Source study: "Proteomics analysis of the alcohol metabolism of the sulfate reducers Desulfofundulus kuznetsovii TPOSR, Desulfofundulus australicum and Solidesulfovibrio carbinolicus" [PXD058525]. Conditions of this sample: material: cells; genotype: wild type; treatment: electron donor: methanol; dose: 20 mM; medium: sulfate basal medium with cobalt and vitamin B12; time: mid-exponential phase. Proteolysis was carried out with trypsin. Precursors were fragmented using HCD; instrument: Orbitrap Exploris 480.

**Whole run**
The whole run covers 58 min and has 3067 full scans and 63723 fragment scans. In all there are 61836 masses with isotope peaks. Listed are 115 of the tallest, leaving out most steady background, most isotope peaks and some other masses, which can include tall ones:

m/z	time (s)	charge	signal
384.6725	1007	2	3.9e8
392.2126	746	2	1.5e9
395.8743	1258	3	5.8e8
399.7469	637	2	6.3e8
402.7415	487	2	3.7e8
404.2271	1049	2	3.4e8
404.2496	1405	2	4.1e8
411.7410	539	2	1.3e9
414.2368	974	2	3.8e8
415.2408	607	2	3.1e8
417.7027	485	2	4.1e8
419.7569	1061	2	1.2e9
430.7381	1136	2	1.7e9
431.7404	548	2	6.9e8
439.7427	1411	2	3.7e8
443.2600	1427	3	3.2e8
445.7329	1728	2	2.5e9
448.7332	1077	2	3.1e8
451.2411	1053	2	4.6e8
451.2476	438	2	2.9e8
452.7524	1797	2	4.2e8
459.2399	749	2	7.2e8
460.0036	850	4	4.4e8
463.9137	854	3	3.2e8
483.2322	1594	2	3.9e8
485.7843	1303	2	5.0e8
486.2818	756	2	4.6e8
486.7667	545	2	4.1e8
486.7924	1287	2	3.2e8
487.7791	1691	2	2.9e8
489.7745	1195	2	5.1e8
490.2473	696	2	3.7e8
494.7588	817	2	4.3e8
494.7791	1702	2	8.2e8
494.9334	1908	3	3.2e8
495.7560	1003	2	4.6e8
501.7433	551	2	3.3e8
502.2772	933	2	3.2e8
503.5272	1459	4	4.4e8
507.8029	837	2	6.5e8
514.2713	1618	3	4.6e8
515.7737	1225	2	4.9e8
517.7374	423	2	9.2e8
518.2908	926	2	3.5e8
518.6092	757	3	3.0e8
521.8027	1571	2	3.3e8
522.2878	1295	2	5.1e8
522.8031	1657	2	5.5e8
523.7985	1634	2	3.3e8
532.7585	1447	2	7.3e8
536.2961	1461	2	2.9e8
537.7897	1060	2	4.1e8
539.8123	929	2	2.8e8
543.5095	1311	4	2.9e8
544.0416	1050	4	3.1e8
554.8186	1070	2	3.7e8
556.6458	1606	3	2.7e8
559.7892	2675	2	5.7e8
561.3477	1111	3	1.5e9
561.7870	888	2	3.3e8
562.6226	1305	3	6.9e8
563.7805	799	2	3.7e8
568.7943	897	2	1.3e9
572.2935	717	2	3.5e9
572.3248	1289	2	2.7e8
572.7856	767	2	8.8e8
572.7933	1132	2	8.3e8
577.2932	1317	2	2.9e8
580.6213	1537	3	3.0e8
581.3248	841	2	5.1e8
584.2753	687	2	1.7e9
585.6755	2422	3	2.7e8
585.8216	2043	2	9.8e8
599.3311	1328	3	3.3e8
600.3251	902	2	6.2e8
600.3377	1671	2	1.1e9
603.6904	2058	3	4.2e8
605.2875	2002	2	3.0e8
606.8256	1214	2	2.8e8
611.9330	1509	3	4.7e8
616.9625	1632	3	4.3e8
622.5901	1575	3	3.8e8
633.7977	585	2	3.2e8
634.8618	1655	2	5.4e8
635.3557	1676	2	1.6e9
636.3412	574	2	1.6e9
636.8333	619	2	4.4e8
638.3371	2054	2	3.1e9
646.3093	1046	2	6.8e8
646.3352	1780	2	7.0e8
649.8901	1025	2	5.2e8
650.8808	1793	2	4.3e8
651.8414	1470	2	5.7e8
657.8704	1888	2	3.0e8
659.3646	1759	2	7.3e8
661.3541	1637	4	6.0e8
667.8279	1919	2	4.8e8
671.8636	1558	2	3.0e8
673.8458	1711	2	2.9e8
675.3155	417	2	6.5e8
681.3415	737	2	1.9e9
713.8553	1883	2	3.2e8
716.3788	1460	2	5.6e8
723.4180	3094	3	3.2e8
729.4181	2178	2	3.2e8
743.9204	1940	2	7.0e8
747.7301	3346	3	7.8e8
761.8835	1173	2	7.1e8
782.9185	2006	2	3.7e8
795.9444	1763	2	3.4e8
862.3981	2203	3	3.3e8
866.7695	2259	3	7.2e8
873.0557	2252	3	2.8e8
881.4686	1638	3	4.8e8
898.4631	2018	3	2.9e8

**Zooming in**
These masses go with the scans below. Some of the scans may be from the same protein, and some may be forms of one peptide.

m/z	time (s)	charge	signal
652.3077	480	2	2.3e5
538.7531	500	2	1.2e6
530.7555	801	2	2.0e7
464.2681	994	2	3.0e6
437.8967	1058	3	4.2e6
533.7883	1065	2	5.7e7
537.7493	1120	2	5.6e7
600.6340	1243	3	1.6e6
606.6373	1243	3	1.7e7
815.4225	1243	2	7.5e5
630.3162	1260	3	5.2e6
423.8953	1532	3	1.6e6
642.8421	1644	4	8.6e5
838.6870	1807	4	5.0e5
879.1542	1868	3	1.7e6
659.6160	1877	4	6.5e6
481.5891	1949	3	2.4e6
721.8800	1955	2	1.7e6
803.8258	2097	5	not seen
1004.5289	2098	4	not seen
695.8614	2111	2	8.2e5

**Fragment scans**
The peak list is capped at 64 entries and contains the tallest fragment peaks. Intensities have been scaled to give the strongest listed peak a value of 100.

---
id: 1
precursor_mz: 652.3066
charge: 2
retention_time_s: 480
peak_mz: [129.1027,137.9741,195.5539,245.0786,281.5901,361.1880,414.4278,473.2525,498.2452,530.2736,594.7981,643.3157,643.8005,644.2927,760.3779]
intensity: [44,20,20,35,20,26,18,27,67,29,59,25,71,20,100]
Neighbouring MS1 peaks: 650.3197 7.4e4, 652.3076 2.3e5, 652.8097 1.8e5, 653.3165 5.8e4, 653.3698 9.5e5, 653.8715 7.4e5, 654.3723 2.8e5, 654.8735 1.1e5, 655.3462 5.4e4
Match: DENGKYVHEGR (0.99)
Source protein: Adenylylsulfate reductase subunit A (SAMN02745218_02689, A0A1M5D0T3, Desulfofundulus australicus)
Peak labels: 245.0786 (b2+) | 361.1880 (y3+) | 473.2525 (y8++) | 498.2452 (y4+) | 530.2736 (y9++) | 594.7981 (y10++) | 643.8005 (parent-NH3++) | 760.3779 (y6+)

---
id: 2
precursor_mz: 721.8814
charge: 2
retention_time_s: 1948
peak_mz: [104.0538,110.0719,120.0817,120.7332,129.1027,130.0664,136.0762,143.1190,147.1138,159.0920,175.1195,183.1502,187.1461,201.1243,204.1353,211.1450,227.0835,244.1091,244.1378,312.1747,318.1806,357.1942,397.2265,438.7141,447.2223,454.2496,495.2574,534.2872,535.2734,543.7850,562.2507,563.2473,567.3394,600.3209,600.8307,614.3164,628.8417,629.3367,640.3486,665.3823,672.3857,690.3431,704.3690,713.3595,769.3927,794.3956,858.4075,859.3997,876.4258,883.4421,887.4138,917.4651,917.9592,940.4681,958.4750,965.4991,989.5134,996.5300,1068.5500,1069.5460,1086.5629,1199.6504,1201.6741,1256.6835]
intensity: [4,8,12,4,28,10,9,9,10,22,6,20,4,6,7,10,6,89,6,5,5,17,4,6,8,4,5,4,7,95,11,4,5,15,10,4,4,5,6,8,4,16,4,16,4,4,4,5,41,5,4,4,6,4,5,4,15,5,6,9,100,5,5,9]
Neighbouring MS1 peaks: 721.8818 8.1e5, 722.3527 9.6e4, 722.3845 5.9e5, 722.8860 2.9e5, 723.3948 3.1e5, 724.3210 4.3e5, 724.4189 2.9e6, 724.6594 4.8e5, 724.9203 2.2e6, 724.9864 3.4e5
Match: WGLPIWKDENGK (0.99)
Source protein: Adenylylsulfate reductase subunit A (SAMN02745218_02689, A0A1M5D0T3, Desulfofundulus australicus)
Peak labels: 129.1027 (y1-H2O+) | 147.1138 (y1+) | 159.0920 (imm. W) | 183.1502 (int. LP-CO) | 204.1353 (y2+) | 211.1450 (int. LP) | 244.1091 (b2+) | 318.1806 (y3+) | 357.1942 (b3+) | 397.2265 (int. PIW) | 438.7141 (y7++) | 447.2223 (y4+) | 454.2496 (b4+) | 495.2574 (y8++) | 535.2734 (y9-NH3++) | 543.7850 (y9++) | 562.2507 (y5+) | 567.3394 (b5+) | 600.3209 (y10++) | 628.8417 (y11++) | 640.3486 (int. PIWKD) | 690.3431 (y6+) | 713.3595 (parent-NH3++) | 769.3927 (int. PIWKDE) | 858.4075 (y7-H2O+) | 859.3997 (y7-NH3+) | 876.4258 (y7+) | 989.5134 (y8+) | 996.5300 (b8+) | 1068.5500 (y9-H2O+) | 1069.5460 (y9-NH3+) | 1086.5629 (y9+) | 1199.6504 (y10+) | 1256.6835 (y11+)

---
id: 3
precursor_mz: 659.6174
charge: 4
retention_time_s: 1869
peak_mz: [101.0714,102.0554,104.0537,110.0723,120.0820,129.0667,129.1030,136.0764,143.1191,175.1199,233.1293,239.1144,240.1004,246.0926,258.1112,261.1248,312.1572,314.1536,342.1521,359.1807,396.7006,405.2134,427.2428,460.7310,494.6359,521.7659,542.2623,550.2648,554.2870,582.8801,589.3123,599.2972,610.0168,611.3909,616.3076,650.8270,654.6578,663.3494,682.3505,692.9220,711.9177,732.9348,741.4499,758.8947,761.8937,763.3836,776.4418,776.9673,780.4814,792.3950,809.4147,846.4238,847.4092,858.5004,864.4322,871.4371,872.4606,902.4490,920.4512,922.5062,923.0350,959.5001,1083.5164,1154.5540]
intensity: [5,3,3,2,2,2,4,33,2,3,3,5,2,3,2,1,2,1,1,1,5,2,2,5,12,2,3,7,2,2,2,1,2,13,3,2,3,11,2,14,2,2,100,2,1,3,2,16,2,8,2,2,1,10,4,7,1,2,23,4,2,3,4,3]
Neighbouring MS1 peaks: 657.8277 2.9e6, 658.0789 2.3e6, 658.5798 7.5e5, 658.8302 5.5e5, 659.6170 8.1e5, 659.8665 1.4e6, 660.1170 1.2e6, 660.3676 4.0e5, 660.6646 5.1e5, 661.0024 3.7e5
Match: THPDVLEQYAPYGLTK[Trimethyl]PIPANLR (0.85)
Source protein: Adenylylsulfate reductase subunit A (SAMN02745218_02689, A0A1M5D0T3, Desulfofundulus australicus)
Peak labels: 101.0714 (imm. Q) | 102.0554 (imm. E) | 110.0723 (imm. H) | 136.0764 (imm. Y) | 175.1199 (y1+) | 233.1293 (int. PY-CO) | 239.1144 (b2+) | 240.1004 (int. EQ-H2O) | 258.1112 (int. EQ) | 261.1248 (int. PY) | 312.1572 (int. PDV) | 396.7006 (b7++) | 460.7310 (b8++) | 494.6359 (y13+++) | 542.2623 (b9++) | 550.2648 (b5+) | 554.2870 (int. PDVLE) | 582.8801 (y10++) | 611.3909 (y11++) | 663.3494 (b6+) | 692.9220 (y12++) | 732.9348 (y13-NH3++) | 741.4499 (y13++) | 776.9673 (y14++) | 780.4814 (y7+) | 792.3950 (b7+) | 858.5004 (y15++) | 902.4490 (b8-H2O+) | 920.4512 (b8+) | 1083.5164 (b9+) | 1154.5540 (b10+)

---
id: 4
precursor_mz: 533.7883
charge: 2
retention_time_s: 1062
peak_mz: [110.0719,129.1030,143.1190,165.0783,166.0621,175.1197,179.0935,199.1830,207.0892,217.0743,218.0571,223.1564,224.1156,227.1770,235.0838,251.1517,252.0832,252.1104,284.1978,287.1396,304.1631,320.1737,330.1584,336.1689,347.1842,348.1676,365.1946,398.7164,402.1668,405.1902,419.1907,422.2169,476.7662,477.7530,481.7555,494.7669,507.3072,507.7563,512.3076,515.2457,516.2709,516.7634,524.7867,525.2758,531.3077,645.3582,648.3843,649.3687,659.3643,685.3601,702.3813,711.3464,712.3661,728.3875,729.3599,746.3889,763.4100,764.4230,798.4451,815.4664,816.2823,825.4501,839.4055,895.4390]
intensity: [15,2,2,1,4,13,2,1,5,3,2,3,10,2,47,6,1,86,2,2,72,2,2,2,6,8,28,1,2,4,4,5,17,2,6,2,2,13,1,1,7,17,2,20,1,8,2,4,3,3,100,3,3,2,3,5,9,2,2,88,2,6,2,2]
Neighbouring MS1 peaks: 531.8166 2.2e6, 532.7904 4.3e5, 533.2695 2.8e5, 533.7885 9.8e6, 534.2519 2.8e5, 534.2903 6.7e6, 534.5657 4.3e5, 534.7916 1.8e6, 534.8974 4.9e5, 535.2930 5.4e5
Match: NHLGLIDER (0.99)
Source protein: Adenylylsulfate reductase subunit A (SAMN02745218_02689, A0A1M5D0T3, Desulfofundulus australicus)
Peak labels: 110.0719 (imm. H) | 175.1197 (y1+) | 199.1830 (int. LI-CO) | 223.1564 (int. HL-CO) | 224.1156 (a2+) | 227.1770 (int. LI) | 235.0838 (b2-NH3+) | 251.1517 (int. HL) | 252.1104 (b2+) | 284.1978 (int. LGL) | 287.1396 (y2-NH3+) | 304.1631 (y2+) | 347.1842 (b3-H2O+) | 348.1676 (b3-NH3+) | 365.1946 (b3+) | 402.1668 (y3-NH3+) | 405.1902 (b4-NH3+) | 419.1907 (y3+) | 422.2169 (b4+) | 476.7662 (y8++) | 515.2457 (y4-NH3+) | 524.7867 (parent-H2O++) | 525.2758 (parent-NH3++) | 645.3582 (y5+) | 648.3843 (b6+) | 685.3601 (y6-NH3+) | 702.3813 (y6+) | 746.3889 (b7-NH3+) | 763.4100 (b7+) | 798.4451 (y7-NH3+) | 815.4664 (y7+)

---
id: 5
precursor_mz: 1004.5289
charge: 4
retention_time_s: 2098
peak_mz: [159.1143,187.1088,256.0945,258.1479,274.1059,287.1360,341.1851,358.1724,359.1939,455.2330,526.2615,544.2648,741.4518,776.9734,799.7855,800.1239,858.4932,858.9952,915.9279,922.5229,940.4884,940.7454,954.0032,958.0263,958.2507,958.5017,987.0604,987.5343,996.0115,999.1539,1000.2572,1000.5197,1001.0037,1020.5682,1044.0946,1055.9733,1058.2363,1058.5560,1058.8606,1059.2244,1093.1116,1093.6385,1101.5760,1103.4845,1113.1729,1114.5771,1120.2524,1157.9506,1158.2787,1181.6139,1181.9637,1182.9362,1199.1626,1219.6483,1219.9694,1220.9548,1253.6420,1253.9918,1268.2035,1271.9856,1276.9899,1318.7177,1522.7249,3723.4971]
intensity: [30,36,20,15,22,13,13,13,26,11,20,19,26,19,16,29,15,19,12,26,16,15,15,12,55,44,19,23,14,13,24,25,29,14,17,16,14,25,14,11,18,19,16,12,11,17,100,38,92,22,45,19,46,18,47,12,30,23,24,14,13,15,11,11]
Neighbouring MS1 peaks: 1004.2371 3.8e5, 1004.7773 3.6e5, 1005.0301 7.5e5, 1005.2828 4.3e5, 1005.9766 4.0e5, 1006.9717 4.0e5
Match: SVATNALGEDYMKTHPDVLEQYAPYGLTK[Trimethyl]PIPANLR (0.30)
Source protein: Adenylylsulfate reductase subunit A (SAMN02745218_02689, A0A1M5D0T3, Desulfofundulus australicus), if the peptide is right
Peak labels: 159.1143 (a2+) | 187.1088 (b2+) | 258.1479 (b3+) | 287.1360 (int. ATN) | 341.1851 (b4-H2O+) | 358.1724 (int. ATNA) | 359.1939 (b4+) | 455.2330 (b5-H2O+) | 526.2615 (b6-H2O+) | 544.2648 (b6+) | 741.4518 (y13++) | 776.9734 (y14++) | 799.7855 (y21+++) | 800.1239 (y21+++ M+1) | 858.4932 (y15++) | 858.9952 (y15++ M+1) | 915.9279 (b17++) | 922.5229 (y16++) | 987.0604 (y17++) | 1000.2572 (parent-NH3++++) | 1058.2363 (y27+++) | 1093.1116 (y19++) | 1103.4845 (b11-H2O+) | 1120.2524 (y29+++) | 1157.9506 (y30+++) | 1158.2787 (y30+++ M+1) | 1181.6139 (b32+++) | 1199.1626 (y21++) | 1219.6483 (y32+++) | 1276.9899 (y34+++)

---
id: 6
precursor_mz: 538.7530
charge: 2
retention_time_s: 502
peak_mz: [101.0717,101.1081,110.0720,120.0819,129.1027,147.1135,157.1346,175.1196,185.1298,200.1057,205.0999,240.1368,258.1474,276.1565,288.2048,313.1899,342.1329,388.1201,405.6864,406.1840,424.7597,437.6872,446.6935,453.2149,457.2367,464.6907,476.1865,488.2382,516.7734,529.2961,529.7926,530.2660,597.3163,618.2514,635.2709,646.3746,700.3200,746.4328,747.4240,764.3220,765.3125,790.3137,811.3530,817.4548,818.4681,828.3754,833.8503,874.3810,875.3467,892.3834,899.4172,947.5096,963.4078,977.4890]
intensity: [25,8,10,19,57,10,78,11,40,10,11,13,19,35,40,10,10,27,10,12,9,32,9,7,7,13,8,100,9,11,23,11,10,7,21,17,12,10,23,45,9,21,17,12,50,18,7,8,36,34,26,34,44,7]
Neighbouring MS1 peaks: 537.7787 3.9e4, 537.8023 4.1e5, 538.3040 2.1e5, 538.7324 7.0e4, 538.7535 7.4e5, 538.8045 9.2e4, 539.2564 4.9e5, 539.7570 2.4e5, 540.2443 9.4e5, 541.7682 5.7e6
Match: LAQEM[Oxidation]PDEK (0.99)
Source protein: Adenylylsulfate reductase subunit A (SAMN02745218_02689, A0A1M5D0T3, Desulfofundulus australicus)
Peak labels: 101.0717 (imm. Q) | 101.1081 (imm. K) | 129.1027 (y1-H2O+) | 147.1135 (y1+) | 157.1346 (a2+) | 185.1298 (b2+) | 200.1057 (int. AQ) | 258.1474 (y2-H2O+) | 276.1565 (y2+) | 313.1899 (b3+) | 342.1329 (int. PDE) | 437.6872 (y7-H2O++) | 446.6935 (y7++) | 476.1865 (int. AQEM[Oxidation]) | 488.2382 (y4+) | 618.2514 (y5-NH3+) | 635.2709 (y5+) | 700.3200 (y6-CH4SO+) | 764.3220 (y6+) | 828.3754 (y7-CH4SO+) | 874.3810 (y7-H2O+) | 875.3467 (y7-NH3+) | 892.3834 (y7+) | 899.4172 (y8-CH4SO+) | 963.4078 (y8+)

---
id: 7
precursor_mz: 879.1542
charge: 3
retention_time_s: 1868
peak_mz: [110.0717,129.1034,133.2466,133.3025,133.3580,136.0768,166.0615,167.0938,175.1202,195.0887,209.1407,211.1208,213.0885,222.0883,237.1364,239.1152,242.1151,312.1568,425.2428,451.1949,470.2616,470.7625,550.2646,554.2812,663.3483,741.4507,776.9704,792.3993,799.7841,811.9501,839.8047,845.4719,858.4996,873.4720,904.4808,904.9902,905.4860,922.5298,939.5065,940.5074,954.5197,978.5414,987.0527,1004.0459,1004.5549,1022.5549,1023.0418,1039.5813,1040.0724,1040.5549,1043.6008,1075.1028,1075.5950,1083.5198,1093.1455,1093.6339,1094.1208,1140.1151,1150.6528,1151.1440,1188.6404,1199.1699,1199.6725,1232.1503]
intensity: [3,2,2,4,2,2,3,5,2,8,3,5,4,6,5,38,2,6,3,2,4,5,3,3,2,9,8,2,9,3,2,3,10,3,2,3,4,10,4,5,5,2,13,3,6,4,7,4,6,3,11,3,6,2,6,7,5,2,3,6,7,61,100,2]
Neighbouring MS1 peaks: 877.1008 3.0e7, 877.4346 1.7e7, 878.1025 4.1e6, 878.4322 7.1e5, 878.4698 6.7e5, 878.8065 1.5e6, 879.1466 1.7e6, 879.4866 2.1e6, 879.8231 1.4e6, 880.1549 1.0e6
Match: THPDVLEQYAPYGLTK[Trimethyl]PIPANLR (0.30)
Source protein: Adenylylsulfate reductase subunit A (SAMN02745218_02689, A0A1M5D0T3, Desulfofundulus australicus), if the peptide is right
Peak labels: 110.0717 (imm. H) | 136.0768 (imm. Y) | 175.1202 (y1+) | 211.1208 (a2+) | 213.0885 (int. PD) | 239.1152 (b2+) | 312.1568 (int. PDV) | 425.2428 (int. PDVL) | 451.1949 (b4+) | 470.2616 (int. VLEQ) | 550.2646 (b5+) | 663.3483 (b6+) | 741.4507 (y13++) | 776.9704 (y14++) | 792.3993 (b7+) | 799.7841 (y21+++) | 845.4719 (y22+++) | 858.4996 (y15++) | 873.4720 (parent-NH3+++) | 922.5298 (y16++) | 978.5414 (y17-NH3++) | 987.0527 (y17++) | 1043.6008 (y18++) | 1083.5198 (b9+) | 1150.6528 (y20++) | 1199.1699 (y21++) | 1199.6725 (y21++ M+1)

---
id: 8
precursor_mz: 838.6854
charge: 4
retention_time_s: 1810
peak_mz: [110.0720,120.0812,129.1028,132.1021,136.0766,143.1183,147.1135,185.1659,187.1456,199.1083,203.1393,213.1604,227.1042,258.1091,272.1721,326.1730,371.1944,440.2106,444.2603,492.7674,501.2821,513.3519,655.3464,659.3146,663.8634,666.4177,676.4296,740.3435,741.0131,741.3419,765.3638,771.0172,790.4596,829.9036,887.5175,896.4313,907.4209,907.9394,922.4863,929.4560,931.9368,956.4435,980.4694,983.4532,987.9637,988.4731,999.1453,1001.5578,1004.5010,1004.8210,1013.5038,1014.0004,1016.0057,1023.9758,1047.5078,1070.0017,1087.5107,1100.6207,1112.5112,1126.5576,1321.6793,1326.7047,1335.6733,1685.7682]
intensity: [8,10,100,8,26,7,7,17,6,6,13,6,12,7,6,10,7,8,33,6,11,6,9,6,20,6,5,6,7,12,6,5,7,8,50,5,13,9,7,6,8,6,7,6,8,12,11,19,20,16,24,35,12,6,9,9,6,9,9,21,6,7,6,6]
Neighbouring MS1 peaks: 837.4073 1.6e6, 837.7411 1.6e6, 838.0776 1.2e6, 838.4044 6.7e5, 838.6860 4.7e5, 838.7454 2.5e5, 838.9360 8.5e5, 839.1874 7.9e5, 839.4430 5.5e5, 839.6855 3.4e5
Match: VLKPLDTFEQYKN[Deamidated]MTTDPEVNPNYIRPK (0.65); VLKPLDTFEQ[Deamidated]YKNMTTDPEVNPNYIRPK (0.20)
Source protein: Adenylylsulfate reductase subunit A (SAMN02745218_02689, A0A1M5D0T3, Desulfofundulus australicus)
Peak labels, assuming the first: 120.0812 (imm. F) | 129.1028 (y1-H2O+) | 136.0766 (imm. Y) | 147.1135 (y1+) | 185.1659 (a2+) | 199.1083 (int. PE-CO) | 213.1604 (b2+) | 227.1042 (int. PE) | 258.1091 (int. EQ) | 326.1730 (int. PLD) | 444.2603 (y7++) | 492.7674 (y8-NH3++) | 501.2821 (y8++) | 513.3519 (y4+) | 655.3464 (y11-NH3++) | 663.8634 (y11++) | 666.4177 (b6+) | 790.4596 (y6+) | 887.5175 (y7+) | 1001.5578 (y8+) | 1004.5010 (y25+++) | 1013.5038 (b17++) | 1014.0004 (b17++ M+1) | 1100.6207 (y9+) | 1126.5576 (b19++)

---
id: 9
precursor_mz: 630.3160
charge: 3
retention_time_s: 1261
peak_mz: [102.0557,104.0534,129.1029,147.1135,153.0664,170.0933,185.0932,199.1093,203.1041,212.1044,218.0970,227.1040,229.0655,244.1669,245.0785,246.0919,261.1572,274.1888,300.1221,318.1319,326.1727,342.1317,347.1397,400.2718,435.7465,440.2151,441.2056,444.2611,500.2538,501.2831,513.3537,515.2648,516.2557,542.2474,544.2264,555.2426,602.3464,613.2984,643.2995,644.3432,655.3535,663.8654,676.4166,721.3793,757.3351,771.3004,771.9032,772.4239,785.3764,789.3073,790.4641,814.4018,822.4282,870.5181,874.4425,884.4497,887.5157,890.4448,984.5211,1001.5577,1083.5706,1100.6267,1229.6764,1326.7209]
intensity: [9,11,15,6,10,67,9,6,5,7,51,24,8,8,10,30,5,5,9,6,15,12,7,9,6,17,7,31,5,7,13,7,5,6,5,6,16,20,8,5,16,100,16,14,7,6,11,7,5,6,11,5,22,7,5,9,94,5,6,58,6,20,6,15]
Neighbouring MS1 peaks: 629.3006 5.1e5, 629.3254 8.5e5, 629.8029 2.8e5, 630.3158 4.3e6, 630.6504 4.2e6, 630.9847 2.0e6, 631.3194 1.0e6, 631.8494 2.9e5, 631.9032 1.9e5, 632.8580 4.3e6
Match: NMTTDPEVNPNYIRPK (0.99)
Source protein: Adenylylsulfate reductase subunit A (SAMN02745218_02689, A0A1M5D0T3, Desulfofundulus australicus)
Peak labels: 102.0557 (imm. E) | 104.0534 (imm. M) | 129.1029 (y1-H2O+) | 147.1135 (y1+) | 185.0932 (int. TT-H2O) | 199.1093 (int. PE-CO) | 203.1041 (int. TT) | 212.1044 (int. NP) | 218.0970 (a2+) | 227.1040 (int. PE) | 229.0655 (b2-NH3+) | 244.1669 (y2+) | 246.0919 (b2+) | 300.1221 (int. TTD-H2O) | 318.1319 (int. TTD) | 326.1727 (int. PEV) | 342.1317 (int. DPE) | 347.1397 (b3+) | 400.2718 (y3+) | 435.7465 (y7-NH3++) | 440.2151 (int. PEVN) | 444.2611 (y7++) | 501.2831 (y8++) | 513.3537 (y4+) | 655.3535 (y11-NH3++) | 663.8654 (y11++) | 676.4166 (y5+) | 721.3793 (y12++) | 771.3004 (b7-H2O+) | 771.9032 (y13++) | 789.3073 (b7+) | 790.4641 (y6+) | 822.4282 (y14++) | 887.5157 (y7+) | 1001.5577 (y8+) | 1100.6267 (y9+) | 1229.6764 (y10+) | 1326.7209 (y11+)

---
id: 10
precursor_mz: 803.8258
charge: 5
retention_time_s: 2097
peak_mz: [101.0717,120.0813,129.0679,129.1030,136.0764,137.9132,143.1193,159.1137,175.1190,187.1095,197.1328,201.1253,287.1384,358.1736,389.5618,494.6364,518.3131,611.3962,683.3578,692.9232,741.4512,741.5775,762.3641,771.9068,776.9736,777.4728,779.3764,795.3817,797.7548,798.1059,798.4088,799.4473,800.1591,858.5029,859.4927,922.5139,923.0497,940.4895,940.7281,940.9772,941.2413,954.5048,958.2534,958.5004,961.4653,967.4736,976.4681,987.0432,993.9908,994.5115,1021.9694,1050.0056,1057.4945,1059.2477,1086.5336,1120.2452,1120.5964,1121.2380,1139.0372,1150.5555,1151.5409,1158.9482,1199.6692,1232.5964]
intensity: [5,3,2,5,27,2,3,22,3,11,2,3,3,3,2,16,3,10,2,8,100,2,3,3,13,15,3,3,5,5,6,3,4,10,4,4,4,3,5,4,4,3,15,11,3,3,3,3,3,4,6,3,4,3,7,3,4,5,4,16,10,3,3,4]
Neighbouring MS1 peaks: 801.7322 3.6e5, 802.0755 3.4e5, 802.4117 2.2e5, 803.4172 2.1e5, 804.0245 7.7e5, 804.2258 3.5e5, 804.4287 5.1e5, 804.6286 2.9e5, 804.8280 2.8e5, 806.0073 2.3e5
Match: SVATNALGEDYMKTHPDVLEQYAPYGLTK[Trimethyl]PIPANLR (0.35)
Source protein: Adenylylsulfate reductase subunit A (SAMN02745218_02689, A0A1M5D0T3, Desulfofundulus australicus), if the peptide is right
Peak labels: 101.0717 (imm. Q) | 136.0764 (imm. Y) | 159.1137 (a2+) | 175.1190 (y1+) | 187.1095 (b2+) | 287.1384 (int. ATN) | 358.1736 (int. ATNA) | 494.6364 (y13+++) | 518.3131 (y14+++) | 611.3962 (y11++) | 692.9232 (y12++) | 741.4512 (y13++) | 776.9736 (y14++) | 777.4728 (y14++ M+1) | 858.5029 (y15++) | 922.5139 (y16++) | 987.0432 (y17++) | 1086.5336 (b20++) | 1120.2452 (y29+++) | 1150.5555 (b21++)

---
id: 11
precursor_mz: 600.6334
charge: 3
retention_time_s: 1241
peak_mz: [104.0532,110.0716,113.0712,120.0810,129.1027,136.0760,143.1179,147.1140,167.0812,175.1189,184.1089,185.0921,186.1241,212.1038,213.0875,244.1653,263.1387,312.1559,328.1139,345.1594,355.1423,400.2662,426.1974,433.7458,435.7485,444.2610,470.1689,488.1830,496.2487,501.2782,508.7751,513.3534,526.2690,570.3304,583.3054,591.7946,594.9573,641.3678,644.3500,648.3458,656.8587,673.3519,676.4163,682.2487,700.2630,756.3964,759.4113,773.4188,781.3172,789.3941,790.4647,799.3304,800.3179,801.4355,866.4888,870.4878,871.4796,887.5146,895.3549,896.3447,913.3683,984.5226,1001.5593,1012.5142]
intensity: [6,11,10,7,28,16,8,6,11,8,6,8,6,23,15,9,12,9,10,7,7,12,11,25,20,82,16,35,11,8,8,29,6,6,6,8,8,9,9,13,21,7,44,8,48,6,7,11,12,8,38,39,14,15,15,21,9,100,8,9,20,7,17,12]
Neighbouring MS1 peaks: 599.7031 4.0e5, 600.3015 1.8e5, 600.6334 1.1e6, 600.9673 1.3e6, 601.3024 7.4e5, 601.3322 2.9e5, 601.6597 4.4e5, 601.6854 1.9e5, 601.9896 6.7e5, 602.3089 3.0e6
Match: GMTT[Dehydrated]DPDVNPNYIRPK (0.40); GMT[Dehydrated]TDPDVNPNYIRPK (0.40); GMTTD[Dehydrated]PDVNPNYIRPK (0.10)
Source protein: a variant or close relative of Adenylylsulfate reductase subunit A (SAMN02745218_02689, A0A1M5D0T3, Desulfofundulus australicus)
Peak labels, assuming the first: 104.0532 (imm. M) | 129.1027 (y1-H2O+) | 136.0760 (imm. Y) | 147.1140 (y1+) | 167.0812 (int. TT[Dehydrated]-H2O) | 184.1089 (int. NP-CO) | 185.0921 (int. TT[Dehydrated]) | 212.1038 (int. NP) | 213.0875 (int. DP) | 244.1653 (y2+) | 312.1559 (int. PDV) | 328.1139 (int. DPD) | 355.1423 (b4-H2O+) | 400.2662 (y3+) | 426.1974 (int. PDVN) | 435.7485 (y7-NH3++) | 444.2610 (y7++) | 470.1689 (b5-H2O+) | 488.1830 (b5+) | 501.2782 (y8++) | 513.3534 (y4+) | 594.9573 (parent-NH3+++) | 644.3500 (int. PNYIR) | 648.3458 (y11-NH3++) | 656.8587 (y11++) | 676.4163 (y5+) | 682.2487 (b7-H2O+) | 700.2630 (b7+) | 781.3172 (b8-H2O+) | 790.4647 (y6+) | 799.3304 (b8+) | 870.4878 (y7-NH3+) | 887.5146 (y7+) | 895.3549 (b9-H2O+) | 896.3447 (b9-NH3+) | 913.3683 (b9+) | 984.5226 (y8-NH3+) | 1001.5593 (y8+)

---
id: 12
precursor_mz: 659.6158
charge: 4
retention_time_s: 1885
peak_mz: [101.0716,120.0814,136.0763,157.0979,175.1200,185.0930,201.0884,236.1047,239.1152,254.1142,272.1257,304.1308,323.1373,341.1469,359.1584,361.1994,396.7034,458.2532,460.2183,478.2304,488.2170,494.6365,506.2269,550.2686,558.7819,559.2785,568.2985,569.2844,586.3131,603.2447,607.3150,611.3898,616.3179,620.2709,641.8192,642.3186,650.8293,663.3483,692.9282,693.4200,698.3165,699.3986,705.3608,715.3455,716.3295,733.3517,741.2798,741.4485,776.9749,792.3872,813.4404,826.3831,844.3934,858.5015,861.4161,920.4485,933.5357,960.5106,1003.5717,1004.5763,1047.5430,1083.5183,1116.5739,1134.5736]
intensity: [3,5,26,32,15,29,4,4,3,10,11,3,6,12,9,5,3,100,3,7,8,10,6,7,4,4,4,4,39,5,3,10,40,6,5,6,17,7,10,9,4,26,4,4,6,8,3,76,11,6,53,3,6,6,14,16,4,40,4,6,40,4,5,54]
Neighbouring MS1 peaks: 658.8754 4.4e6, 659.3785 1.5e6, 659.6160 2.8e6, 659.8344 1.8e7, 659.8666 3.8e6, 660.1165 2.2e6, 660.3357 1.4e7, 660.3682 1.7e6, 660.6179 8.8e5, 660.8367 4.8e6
Match: THPDVLEQYAPYGLTK[Trimethyl]PIPANLR (0.35)
Source protein: Adenylylsulfate reductase subunit A (SAMN02745218_02689, A0A1M5D0T3, Desulfofundulus australicus), if the peptide is right
Peak labels: 101.0716 (imm. Q) | 136.0763 (imm. Y) | 175.1200 (y1+) | 239.1152 (b2+) | 396.7034 (b7++) | 460.2183 (int. QYAP) | 494.6365 (y13+++) | 550.2686 (b5+) | 611.3898 (y11++) | 663.3483 (b6+) | 692.9282 (y12++) | 741.4485 (y13++) | 776.9749 (y14++) | 792.3872 (b7+) | 858.5015 (y15++) | 920.4485 (b8+) | 1083.5183 (b9+)

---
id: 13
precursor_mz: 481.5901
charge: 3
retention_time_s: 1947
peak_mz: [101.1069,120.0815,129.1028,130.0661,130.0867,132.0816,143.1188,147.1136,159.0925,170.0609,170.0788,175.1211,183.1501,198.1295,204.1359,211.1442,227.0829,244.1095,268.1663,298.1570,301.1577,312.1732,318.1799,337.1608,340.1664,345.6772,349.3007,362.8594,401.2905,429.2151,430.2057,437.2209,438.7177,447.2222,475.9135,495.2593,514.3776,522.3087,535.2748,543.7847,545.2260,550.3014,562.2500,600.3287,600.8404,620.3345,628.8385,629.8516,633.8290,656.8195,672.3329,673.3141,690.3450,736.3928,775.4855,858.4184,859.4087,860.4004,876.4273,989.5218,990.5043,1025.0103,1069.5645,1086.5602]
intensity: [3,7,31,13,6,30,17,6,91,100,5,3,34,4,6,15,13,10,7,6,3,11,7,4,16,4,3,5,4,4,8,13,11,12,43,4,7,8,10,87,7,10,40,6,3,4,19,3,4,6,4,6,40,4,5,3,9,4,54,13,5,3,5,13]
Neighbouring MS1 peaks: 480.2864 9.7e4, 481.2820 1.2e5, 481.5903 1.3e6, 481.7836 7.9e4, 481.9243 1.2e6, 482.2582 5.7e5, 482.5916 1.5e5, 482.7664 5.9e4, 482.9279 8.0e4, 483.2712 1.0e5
The same neutral mass as scan 2, at another charge and at about the same time. Recurring here: that scan's y6+, y7+, y7++, y8++, y9+, y9++, y10++ and y11++.
Match: WGLPIWKDENGK (0.99)
Source protein: Adenylylsulfate reductase subunit A (SAMN02745218_02689, A0A1M5D0T3, Desulfofundulus australicus)
Peak labels: 101.1069 (imm. K) | 129.1028 (y1-H2O+) | 130.0867 (y1-NH3+) | 147.1136 (y1+) | 159.0925 (imm. W) | 183.1501 (int. LP-CO) | 204.1359 (y2+) | 211.1442 (int. LP) | 244.1095 (b2+) | 268.1663 (int. GLP) | 318.1799 (y3+) | 337.1608 (y6-NH3++) | 345.6772 (y6++) | 362.8594 (y9+++) | 429.2151 (y4-H2O+) | 430.2057 (y7-NH3++) | 438.7177 (y7++) | 447.2222 (y4+) | 475.9135 (parent-NH3+++) | 495.2593 (y8++) | 535.2748 (y9-NH3++) | 543.7847 (y9++) | 545.2260 (y5-NH3+) | 562.2500 (y5+) | 600.3287 (y10++) | 628.8385 (y11++) | 672.3329 (y6-H2O+) | 673.3141 (y6-NH3+) | 690.3450 (y6+) | 858.4184 (y7-H2O+) | 876.4273 (y7+) | 1086.5602 (y9+)

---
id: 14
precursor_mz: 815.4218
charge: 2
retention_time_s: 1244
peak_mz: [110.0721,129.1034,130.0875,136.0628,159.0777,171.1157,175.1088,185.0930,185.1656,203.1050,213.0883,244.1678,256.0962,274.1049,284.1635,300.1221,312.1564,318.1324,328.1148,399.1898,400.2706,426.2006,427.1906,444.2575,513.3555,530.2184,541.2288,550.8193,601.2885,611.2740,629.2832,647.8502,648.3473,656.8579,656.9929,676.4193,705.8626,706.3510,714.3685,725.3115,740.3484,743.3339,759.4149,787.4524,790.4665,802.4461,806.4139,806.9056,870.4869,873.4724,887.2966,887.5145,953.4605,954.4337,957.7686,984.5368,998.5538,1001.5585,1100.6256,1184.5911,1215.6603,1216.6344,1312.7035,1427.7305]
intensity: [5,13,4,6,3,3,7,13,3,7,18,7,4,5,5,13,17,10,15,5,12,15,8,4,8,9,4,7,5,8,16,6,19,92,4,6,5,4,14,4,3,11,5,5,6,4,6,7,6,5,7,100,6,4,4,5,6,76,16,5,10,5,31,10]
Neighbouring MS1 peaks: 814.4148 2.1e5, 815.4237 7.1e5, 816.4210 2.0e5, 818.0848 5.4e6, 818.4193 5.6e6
Match: TTDPDVNPNYIRPK (0.99)
Source protein: a variant or close relative of Adenylylsulfate reductase subunit A (SAMN02745218_02689, A0A1M5D0T3, Desulfofundulus australicus)
Peak labels: 129.1034 (y1-H2O+) | 130.0875 (y1-NH3+) | 175.1088 (a2+) | 185.0930 (b2-H2O+) | 203.1050 (b2+) | 213.0883 (int. DP) | 244.1678 (y2+) | 300.1221 (b3-H2O+) | 312.1564 (int. PDV) | 318.1324 (b3+) | 328.1148 (int. DPD) | 400.2706 (y3+) | 426.2006 (int. PDVN) | 444.2575 (y7++) | 513.3555 (y4+) | 530.2184 (b5+) | 550.8193 (y9++) | 601.2885 (a6+) | 611.2740 (b6-H2O+) | 629.2832 (b6+) | 647.8502 (y11-H2O++) | 648.3473 (y11-NH3++) | 656.8579 (y11++) | 676.4193 (y5+) | 705.8626 (y12-NH3++) | 714.3685 (y12++) | 725.3115 (b7-H2O+) | 743.3339 (b7+) | 790.4665 (y6+) | 806.4139 (parent-H2O++) | 806.9056 (parent-NH3++) | 870.4869 (y7-NH3+) | 887.5145 (y7+) | 954.4337 (b9+) | 984.5368 (y8-NH3+) | 1001.5585 (y8+) | 1100.6256 (y9+) | 1215.6603 (y10+) | 1312.7035 (y11+) | 1427.7305 (y12+)

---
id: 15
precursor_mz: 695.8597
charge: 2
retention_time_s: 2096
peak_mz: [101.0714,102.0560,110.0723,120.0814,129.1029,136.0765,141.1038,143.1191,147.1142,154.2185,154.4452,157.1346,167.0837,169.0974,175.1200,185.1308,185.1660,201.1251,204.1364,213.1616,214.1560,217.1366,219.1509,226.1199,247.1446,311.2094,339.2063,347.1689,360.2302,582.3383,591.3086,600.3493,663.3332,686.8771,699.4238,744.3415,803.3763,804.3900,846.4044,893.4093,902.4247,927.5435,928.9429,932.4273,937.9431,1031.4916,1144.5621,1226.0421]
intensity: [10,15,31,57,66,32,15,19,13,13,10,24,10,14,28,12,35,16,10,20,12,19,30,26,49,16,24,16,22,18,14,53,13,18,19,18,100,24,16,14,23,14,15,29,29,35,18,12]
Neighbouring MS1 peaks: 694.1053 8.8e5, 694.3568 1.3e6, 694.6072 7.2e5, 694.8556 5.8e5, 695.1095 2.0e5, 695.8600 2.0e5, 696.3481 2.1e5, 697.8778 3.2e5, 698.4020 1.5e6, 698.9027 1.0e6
Match: VFIVEPLMDGDR (0.99)
Source protein: Adenylylsulfate reductase subunit A (SAMN02745218_02689, A0A1M5D0T3, Desulfofundulus australicus)
Peak labels: 102.0560 (imm. E) | 120.0814 (imm. F) | 175.1200 (y1+) | 219.1509 (a2+) | 247.1446 (b2+) | 347.1689 (y3+) | 360.2302 (b3+) | 803.3763 (y7+) | 932.4273 (y8+) | 1031.4916 (y9+) | 1144.5621 (y10+)

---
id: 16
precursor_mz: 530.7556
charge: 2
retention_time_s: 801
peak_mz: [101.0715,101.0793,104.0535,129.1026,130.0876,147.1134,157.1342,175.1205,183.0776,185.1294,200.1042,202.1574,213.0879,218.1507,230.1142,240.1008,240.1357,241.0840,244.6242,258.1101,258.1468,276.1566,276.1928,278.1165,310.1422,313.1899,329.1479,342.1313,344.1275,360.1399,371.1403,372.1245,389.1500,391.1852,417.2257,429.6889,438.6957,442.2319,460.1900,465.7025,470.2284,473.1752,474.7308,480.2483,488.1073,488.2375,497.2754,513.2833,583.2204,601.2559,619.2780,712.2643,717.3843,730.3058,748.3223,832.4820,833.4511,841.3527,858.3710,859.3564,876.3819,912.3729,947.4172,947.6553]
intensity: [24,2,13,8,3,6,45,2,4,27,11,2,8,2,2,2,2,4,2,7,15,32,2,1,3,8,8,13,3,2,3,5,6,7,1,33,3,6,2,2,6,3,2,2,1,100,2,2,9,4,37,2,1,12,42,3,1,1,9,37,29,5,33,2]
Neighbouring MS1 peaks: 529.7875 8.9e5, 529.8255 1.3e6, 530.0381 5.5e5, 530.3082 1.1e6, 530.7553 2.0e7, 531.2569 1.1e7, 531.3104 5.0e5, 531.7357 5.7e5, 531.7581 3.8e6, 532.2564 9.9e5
Relative to scan 6, this peptide measures about 15.99 Da lighter. Shared peaks include that scan's b2+, b3+, y1+, y2+ and y4+. Moved by the same mass, divided by the ion's charge: that scan's y5+ to 619.2780, y6+ to 748.3223, y7+ to 876.3819, y7++ to 438.6957, y8+ to 947.4172.
Match: LAQEMPDEK (0.99)
Source protein: Adenylylsulfate reductase subunit A (SAMN02745218_02689, A0A1M5D0T3, Desulfofundulus australicus)
Peak labels: 101.0715 (imm. Q) | 104.0535 (imm. M) | 129.1026 (y1-H2O+) | 130.0876 (y1-NH3+) | 147.1134 (y1+) | 157.1342 (a2+) | 185.1294 (b2+) | 200.1042 (int. AQ) | 213.0879 (int. PD) | 230.1142 (int. QE-CO) | 240.1008 (int. QE-H2O) | 244.6242 (y4++) | 258.1101 (int. QE) | 258.1468 (y2-H2O+) | 276.1566 (y2+) | 310.1422 (y5++) | 313.1899 (b3+) | 329.1479 (int. AQE) | 342.1313 (int. PDE) | 344.1275 (int. MPD) | 371.1403 (int. QEM-H2O) | 389.1500 (int. QEM) | 391.1852 (y3+) | 429.6889 (y7-H2O++) | 438.6957 (y7++) | 442.2319 (b4+) | 460.1900 (int. AQEM) | 465.7025 (y8-NH3++) | 470.2284 (y4-H2O+) | 473.1752 (int. EMPD) | 488.2375 (y4+) | 619.2780 (y5+) | 730.3058 (y6-H2O+) | 748.3223 (y6+) | 858.3710 (y7-H2O+) | 859.3564 (y7-NH3+) | 876.3819 (y7+) | 947.4172 (y8+)

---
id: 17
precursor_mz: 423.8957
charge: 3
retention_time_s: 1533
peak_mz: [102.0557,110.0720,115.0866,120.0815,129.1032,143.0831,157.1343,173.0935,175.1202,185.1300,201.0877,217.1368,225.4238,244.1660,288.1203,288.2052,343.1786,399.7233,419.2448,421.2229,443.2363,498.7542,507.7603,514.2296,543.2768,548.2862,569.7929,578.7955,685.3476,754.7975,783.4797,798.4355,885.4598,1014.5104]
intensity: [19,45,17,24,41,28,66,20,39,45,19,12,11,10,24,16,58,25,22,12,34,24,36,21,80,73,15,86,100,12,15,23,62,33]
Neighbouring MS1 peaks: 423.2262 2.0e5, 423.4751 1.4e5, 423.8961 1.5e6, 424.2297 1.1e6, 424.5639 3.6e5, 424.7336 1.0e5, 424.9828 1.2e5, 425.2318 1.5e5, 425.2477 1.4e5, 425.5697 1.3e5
Match: LAAESLHELMR (0.99)
Source protein: a variant or close relative of Adenylylsulfate reductase subunit A (SAMN02745218_02689, A0A1M5D0T3, Desulfofundulus australicus)
Peak labels: 102.0557 (imm. E) | 110.0720 (imm. H) | 115.0866 (int. AA-CO) | 143.0831 (int. AA) | 157.1343 (a2+) | 173.0935 (int. AE-CO) | 175.1202 (y1+) | 185.1300 (b2+) | 201.0877 (int. AE) | 288.1203 (int. AES) | 343.1786 (y5++) | 399.7233 (y6++) | 419.2448 (y3+) | 443.2363 (y7++) | 498.7542 (y8-H2O++) | 507.7603 (y8++) | 543.2768 (y9++) | 548.2862 (y4+) | 569.7929 (y10-H2O++) | 578.7955 (y10++) | 685.3476 (y5+) | 798.4355 (y6+) | 885.4598 (y7+) | 1014.5104 (y8+)

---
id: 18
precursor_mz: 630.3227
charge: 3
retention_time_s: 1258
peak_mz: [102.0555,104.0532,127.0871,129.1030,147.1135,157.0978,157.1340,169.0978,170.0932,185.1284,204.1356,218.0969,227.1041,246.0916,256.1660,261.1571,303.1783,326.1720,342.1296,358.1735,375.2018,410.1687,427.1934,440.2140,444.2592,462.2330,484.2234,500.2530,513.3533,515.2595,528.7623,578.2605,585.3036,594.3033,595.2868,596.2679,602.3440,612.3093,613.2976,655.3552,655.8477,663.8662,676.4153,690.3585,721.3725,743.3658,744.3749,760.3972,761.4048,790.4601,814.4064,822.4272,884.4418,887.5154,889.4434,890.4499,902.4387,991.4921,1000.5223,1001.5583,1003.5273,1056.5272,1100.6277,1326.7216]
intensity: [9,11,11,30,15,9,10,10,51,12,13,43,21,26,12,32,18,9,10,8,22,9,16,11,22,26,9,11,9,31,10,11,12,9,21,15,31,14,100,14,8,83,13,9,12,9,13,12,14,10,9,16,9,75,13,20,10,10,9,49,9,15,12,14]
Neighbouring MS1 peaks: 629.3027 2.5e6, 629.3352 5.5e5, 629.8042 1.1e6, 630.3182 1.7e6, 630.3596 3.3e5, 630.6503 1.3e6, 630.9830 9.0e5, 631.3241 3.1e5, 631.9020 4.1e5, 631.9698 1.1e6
Same precursor as scan 9 and at about the same time. Recurring here: scan 9's y7+, y7++, y8+, y9+, y11+, y11++, y12++ and y14++.
Match: NMTTDPEVNPNYIRPK (0.90)
Source protein: Adenylylsulfate reductase subunit A (SAMN02745218_02689, A0A1M5D0T3, Desulfofundulus australicus)
Peak labels: 102.0555 (imm. E) | 104.0532 (imm. M) | 129.1030 (y1-H2O+) | 147.1135 (y1+) | 218.0969 (a2+) | 246.0916 (b2+) | 326.1720 (int. PEV) | 342.1296 (int. DPE) | 440.2140 (int. PEVN) | 444.2592 (y7++) | 513.3533 (y4+) | 655.3552 (y11-NH3++) | 663.8662 (y11++) | 676.4153 (y5+) | 721.3725 (y12++) | 790.4601 (y6+) | 822.4272 (y14++) | 887.5154 (y7+) | 1001.5583 (y8+) | 1100.6277 (y9+) | 1326.7216 (y11+)

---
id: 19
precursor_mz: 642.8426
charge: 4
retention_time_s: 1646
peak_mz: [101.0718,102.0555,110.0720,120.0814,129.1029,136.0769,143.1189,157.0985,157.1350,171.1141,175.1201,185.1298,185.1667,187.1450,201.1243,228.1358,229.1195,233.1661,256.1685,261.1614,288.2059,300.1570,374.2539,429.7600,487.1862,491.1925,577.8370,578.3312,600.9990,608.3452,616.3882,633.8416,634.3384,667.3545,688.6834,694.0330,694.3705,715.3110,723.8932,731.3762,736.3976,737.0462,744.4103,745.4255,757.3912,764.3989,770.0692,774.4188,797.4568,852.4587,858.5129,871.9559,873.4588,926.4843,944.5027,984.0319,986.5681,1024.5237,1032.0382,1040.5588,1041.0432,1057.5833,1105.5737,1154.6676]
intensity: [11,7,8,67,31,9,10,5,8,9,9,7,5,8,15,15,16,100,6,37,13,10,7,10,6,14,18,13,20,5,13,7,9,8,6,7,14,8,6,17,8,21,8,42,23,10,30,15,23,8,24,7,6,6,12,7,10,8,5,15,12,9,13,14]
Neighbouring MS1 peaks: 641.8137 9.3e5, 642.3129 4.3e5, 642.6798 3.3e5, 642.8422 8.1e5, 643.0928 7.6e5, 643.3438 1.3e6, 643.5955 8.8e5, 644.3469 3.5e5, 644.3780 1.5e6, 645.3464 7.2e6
Match: FIVENNEEPKVDPAQIEELKAR (0.99)
Source protein: Adenylylsulfate reductase subunit A (SAMN02745218_02689, A0A1M5D0T3, Desulfofundulus australicus)
Peak labels: 101.0718 (imm. Q) | 102.0555 (imm. E) | 120.0814 (imm. F) | 175.1201 (y1+) | 201.1243 (int. VE-CO) | 229.1195 (int. VE) | 233.1661 (a2+) | 261.1614 (b2+) | 374.2539 (y3+) | 429.7600 (y7++) | 577.8370 (y10++) | 608.3452 (int. PKVDPA) | 616.3882 (y5+) | 694.0330 (y18+++) | 694.3705 (y18+++ M+1) | 737.0462 (y19+++) | 745.4255 (y6+) | 770.0692 (y20+++) | 797.4568 (y14++) | 858.5129 (y7+) | 986.5681 (y8+) | 1032.0382 (y18-NH3++) | 1154.6676 (y10+)

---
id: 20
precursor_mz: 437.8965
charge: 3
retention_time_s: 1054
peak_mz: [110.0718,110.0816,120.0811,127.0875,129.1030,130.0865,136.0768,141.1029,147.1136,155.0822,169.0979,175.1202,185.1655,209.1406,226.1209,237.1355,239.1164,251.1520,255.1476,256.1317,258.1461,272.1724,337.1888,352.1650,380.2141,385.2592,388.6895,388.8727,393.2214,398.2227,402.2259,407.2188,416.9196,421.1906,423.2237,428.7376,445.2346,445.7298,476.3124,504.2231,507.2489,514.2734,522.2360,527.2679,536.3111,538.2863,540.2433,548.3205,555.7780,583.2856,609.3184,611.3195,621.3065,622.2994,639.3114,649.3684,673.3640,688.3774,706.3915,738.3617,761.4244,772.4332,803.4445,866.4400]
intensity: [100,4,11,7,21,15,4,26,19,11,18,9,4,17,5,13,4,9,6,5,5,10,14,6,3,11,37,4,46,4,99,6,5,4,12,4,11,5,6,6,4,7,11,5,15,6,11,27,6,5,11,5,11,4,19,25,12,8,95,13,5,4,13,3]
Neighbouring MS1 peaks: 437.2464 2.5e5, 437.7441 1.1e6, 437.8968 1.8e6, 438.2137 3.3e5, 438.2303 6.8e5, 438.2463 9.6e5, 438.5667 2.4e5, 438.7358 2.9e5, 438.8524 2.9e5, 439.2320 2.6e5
Match: HVDSTVHLFEK (0.99)
Source protein: Adenylylsulfate reductase subunit A (SAMN02745218_02689, A0A1M5D0T3, Desulfofundulus australicus)
Peak labels: 110.0718 (imm. H) | 120.0811 (imm. F) | 129.1030 (y1-H2O+) | 130.0865 (y1-NH3+) | 147.1136 (y1+) | 209.1406 (a2+) | 237.1355 (b2+) | 258.1461 (y2-H2O+) | 337.1888 (y5++) | 352.1650 (b3+) | 388.6895 (b7++) | 398.2227 (int. HLF) | 421.1906 (b4-H2O+) | 423.2237 (y3+) | 428.7376 (y7-NH3++) | 445.2346 (b8++) | 522.2360 (b5-H2O+) | 536.3111 (y4+) | 540.2433 (b5+) | 583.2856 (b10++) | 611.3195 (a6+) | 621.3065 (b6-H2O+) | 639.3114 (b6+) | 673.3640 (y5+) | 772.4332 (y6+)

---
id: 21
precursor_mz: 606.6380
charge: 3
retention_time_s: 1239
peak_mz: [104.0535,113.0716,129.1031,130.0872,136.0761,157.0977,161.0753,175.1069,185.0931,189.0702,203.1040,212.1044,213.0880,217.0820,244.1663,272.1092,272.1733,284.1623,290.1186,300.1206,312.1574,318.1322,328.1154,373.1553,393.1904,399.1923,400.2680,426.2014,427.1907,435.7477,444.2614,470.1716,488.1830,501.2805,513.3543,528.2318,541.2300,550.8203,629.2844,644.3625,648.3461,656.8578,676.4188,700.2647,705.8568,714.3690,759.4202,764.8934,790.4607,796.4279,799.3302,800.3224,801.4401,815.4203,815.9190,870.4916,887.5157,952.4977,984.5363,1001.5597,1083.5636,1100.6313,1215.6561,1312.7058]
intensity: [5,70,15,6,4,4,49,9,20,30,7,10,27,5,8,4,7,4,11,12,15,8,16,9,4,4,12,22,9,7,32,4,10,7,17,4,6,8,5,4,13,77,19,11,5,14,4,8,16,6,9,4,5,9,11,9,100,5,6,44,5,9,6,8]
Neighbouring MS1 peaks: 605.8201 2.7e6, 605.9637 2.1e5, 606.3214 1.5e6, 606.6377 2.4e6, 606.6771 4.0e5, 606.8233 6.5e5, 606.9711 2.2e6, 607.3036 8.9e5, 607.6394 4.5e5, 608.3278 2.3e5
Against scan 14, this peptide measures about 188.06 Da heavier. The two peak together, so the shorter may have broken off the longer in the ion source. The peaks in common include scan 14's y7++, y8+, y9+, y9++, y10+, y11+, y11++ and y12++.
Match: GMTTDPDVNPNYIRPK (0.99)
Source protein: a variant or close relative of Adenylylsulfate reductase subunit A (SAMN02745218_02689, A0A1M5D0T3, Desulfofundulus australicus)
Peak labels: 104.0535 (imm. M) | 129.1031 (y1-H2O+) | 130.0872 (y1-NH3+) | 136.0761 (imm. Y) | 161.0753 (a2+) | 175.1069 (int. TT-CO) | 185.0931 (int. DP-CO) | 189.0702 (b2+) | 203.1040 (int. TT) | 212.1044 (int. NP) | 213.0880 (int. DP) | 217.0820 (int. TD) | 244.1663 (y2+) | 272.1092 (b3-H2O+) | 290.1186 (b3+) | 300.1206 (int. TTD-H2O) | 312.1574 (int. PDV) | 318.1322 (int. TTD) | 328.1154 (int. DPD) | 373.1553 (b4-H2O+) | 400.2680 (y3+) | 426.2014 (int. PDVN) | 435.7477 (y7-NH3++) | 444.2614 (y7++) | 488.1830 (b5-H2O+) | 501.2805 (y8++) | 513.3543 (y4+) | 550.8203 (y9++) | 648.3461 (y11-NH3++) | 656.8578 (y11++) | 676.4188 (y5+) | 700.2647 (b7-H2O+) | 705.8568 (y12-NH3++) | 714.3690 (y12++) | 764.8934 (y13++) | 790.4607 (y6+) | 799.3302 (b8-H2O+) | 815.4203 (y14++) | 815.9190 (y14++ M+1) | 870.4916 (y7-NH3+) | 887.5157 (y7+) | 984.5363 (y8-NH3+) | 1001.5597 (y8+) | 1100.6313 (y9+) | 1215.6561 (y10+) | 1312.7058 (y11+)

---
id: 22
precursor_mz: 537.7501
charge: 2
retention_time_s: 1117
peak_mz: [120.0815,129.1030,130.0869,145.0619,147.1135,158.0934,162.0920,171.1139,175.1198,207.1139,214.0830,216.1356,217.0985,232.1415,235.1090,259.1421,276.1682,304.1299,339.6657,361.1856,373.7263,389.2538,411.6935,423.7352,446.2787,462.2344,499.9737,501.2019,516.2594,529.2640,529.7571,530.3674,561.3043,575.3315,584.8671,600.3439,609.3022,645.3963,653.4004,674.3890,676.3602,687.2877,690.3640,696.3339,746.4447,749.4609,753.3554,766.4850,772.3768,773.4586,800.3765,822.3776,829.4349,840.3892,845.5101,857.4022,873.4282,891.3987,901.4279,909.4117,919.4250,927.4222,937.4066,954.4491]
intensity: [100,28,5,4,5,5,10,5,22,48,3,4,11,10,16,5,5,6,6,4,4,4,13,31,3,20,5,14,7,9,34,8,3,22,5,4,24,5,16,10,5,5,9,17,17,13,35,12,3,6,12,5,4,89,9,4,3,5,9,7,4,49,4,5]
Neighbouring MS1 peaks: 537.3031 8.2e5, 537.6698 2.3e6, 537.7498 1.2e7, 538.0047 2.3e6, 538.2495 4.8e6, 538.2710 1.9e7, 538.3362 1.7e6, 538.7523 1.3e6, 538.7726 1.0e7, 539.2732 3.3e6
Match: FSSGSFTEGR (0.99)
Source protein: Adenylylsulfate reductase subunit A (SAMN02745218_02689, A0A1M5D0T3, Desulfofundulus australicus)
Peak labels: 120.0815 (imm. F) | 145.0619 (int. SG) | 158.0934 (y1-NH3+) | 175.1198 (y1+) | 207.1139 (a2+) | 217.0985 (b2-H2O+) | 232.1415 (y2+) | 235.1090 (b2+) | 304.1299 (b3-H2O+) | 339.6657 (y6-H2O++) | 361.1856 (y3+) | 411.6935 (y8-H2O++) | 462.2344 (y4+) | 609.3022 (y5+) | 696.3339 (y6+) | 753.3554 (y7+) | 822.3776 (y8-H2O+) | 840.3892 (y8+) | 909.4117 (y9-H2O+) | 927.4222 (y9+)

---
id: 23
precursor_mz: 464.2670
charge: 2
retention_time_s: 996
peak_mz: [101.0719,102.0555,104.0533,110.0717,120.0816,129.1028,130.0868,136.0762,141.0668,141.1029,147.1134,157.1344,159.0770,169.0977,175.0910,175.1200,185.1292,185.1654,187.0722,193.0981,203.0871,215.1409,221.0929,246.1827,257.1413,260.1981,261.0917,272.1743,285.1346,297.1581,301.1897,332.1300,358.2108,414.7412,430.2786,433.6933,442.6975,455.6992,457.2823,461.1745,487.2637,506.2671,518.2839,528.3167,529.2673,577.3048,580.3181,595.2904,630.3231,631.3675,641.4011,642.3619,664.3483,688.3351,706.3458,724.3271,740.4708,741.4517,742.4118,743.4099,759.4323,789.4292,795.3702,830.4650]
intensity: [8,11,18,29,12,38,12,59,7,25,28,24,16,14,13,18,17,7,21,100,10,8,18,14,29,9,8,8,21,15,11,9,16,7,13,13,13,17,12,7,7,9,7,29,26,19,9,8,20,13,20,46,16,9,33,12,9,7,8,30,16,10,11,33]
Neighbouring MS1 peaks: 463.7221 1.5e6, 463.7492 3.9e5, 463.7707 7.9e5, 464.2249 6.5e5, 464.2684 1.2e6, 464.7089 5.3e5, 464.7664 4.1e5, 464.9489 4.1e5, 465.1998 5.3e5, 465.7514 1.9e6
Match: PAQIEELK (0.90)
Source protein: Adenylylsulfate reductase subunit A (SAMN02745218_02689, A0A1M5D0T3, Desulfofundulus australicus)
Peak labels: 101.0719 (imm. Q) | 102.0555 (imm. E) | 129.1028 (y1-H2O+) | 130.0868 (y1-NH3+) | 141.1029 (a2+) | 147.1134 (y1+) | 169.0977 (b2+) | 260.1981 (y2+) | 297.1581 (b3+) | 518.2839 (y4+) | 631.3675 (y5+) | 759.4323 (y6+) | 830.4650 (y7+)

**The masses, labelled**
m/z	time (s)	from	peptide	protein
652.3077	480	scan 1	DENGKYVHEGR	Adenylylsulfate reductase subunit A (A0A1M5D0T3)
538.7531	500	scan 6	LAQEM[Oxidation]PDEK	Adenylylsulfate reductase subunit A (A0A1M5D0T3)
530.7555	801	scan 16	LAQEMPDEK	Adenylylsulfate reductase subunit A (A0A1M5D0T3)
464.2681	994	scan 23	PAQIEELK	Adenylylsulfate reductase subunit A (A0A1M5D0T3)
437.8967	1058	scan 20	HVDSTVHLFEK	Adenylylsulfate reductase subunit A (A0A1M5D0T3)
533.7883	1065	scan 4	NHLGLIDER	Adenylylsulfate reductase subunit A (A0A1M5D0T3)
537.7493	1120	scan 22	FSSGSFTEGR	Adenylylsulfate reductase subunit A (A0A1M5D0T3)
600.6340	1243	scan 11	GMTT[Dehydrated]DPDVNPNYIRPK (site uncertain)	a variant or close relative of Adenylylsulfate reductase subunit A (A0A1M5D0T3)
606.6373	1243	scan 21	GMTTDPDVNPNYIRPK	a variant or close relative of Adenylylsulfate reductase subunit A (A0A1M5D0T3)
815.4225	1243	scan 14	TTDPDVNPNYIRPK	a variant or close relative of Adenylylsulfate reductase subunit A (A0A1M5D0T3)
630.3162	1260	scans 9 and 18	NMTTDPEVNPNYIRPK	Adenylylsulfate reductase subunit A (A0A1M5D0T3)
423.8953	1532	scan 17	LAAESLHELMR	a variant or close relative of Adenylylsulfate reductase subunit A (A0A1M5D0T3)
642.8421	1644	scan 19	FIVENNEEPKVDPAQIEELKAR	Adenylylsulfate reductase subunit A (A0A1M5D0T3)
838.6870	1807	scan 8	VLKPLDTFEQYKN[Deamidated]MTTDPEVNPNYIRPK (site uncertain)	Adenylylsulfate reductase subunit A (A0A1M5D0T3)
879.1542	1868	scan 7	THPDVLEQYAPYGLTK[Trimethyl]PIPANLR (only a guess)	Adenylylsulfate reductase subunit A (A0A1M5D0T3), if the peptide is right
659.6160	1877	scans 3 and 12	THPDVLEQYAPYGLTK[Trimethyl]PIPANLR	Adenylylsulfate reductase subunit A (A0A1M5D0T3)
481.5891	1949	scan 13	WGLPIWKDENGK	Adenylylsulfate reductase subunit A (A0A1M5D0T3)
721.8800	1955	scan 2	WGLPIWKDENGK	Adenylylsulfate reductase subunit A (A0A1M5D0T3)
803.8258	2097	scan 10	SVATNALGEDYMKTHPDVLEQYAPYGLTK[Trimethyl]PIPANLR (only a guess)	Adenylylsulfate reductase subunit A (A0A1M5D0T3), if the peptide is right
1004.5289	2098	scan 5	SVATNALGEDYMKTHPDVLEQYAPYGLTK[Trimethyl]PIPANLR (only a guess)	Adenylylsulfate reductase subunit A (A0A1M5D0T3), if the peptide is right
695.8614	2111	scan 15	VFIVEPLMDGDR	Adenylylsulfate reductase subunit A (A0A1M5D0T3)

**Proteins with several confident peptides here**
- Scans 1, 2, 3, 4, 6, 8, 9, 11, 13, 14, 15, 16, 17, 18, 19, 20, 21, 22 and 23: 15 peptides of Adenylylsulfate reductase subunit A (SAMN02745218_02689, A0A1M5D0T3, Desulfofundulus australicus) or of its close relatives. Scans 5, 7, 10 and 12 may belong here too.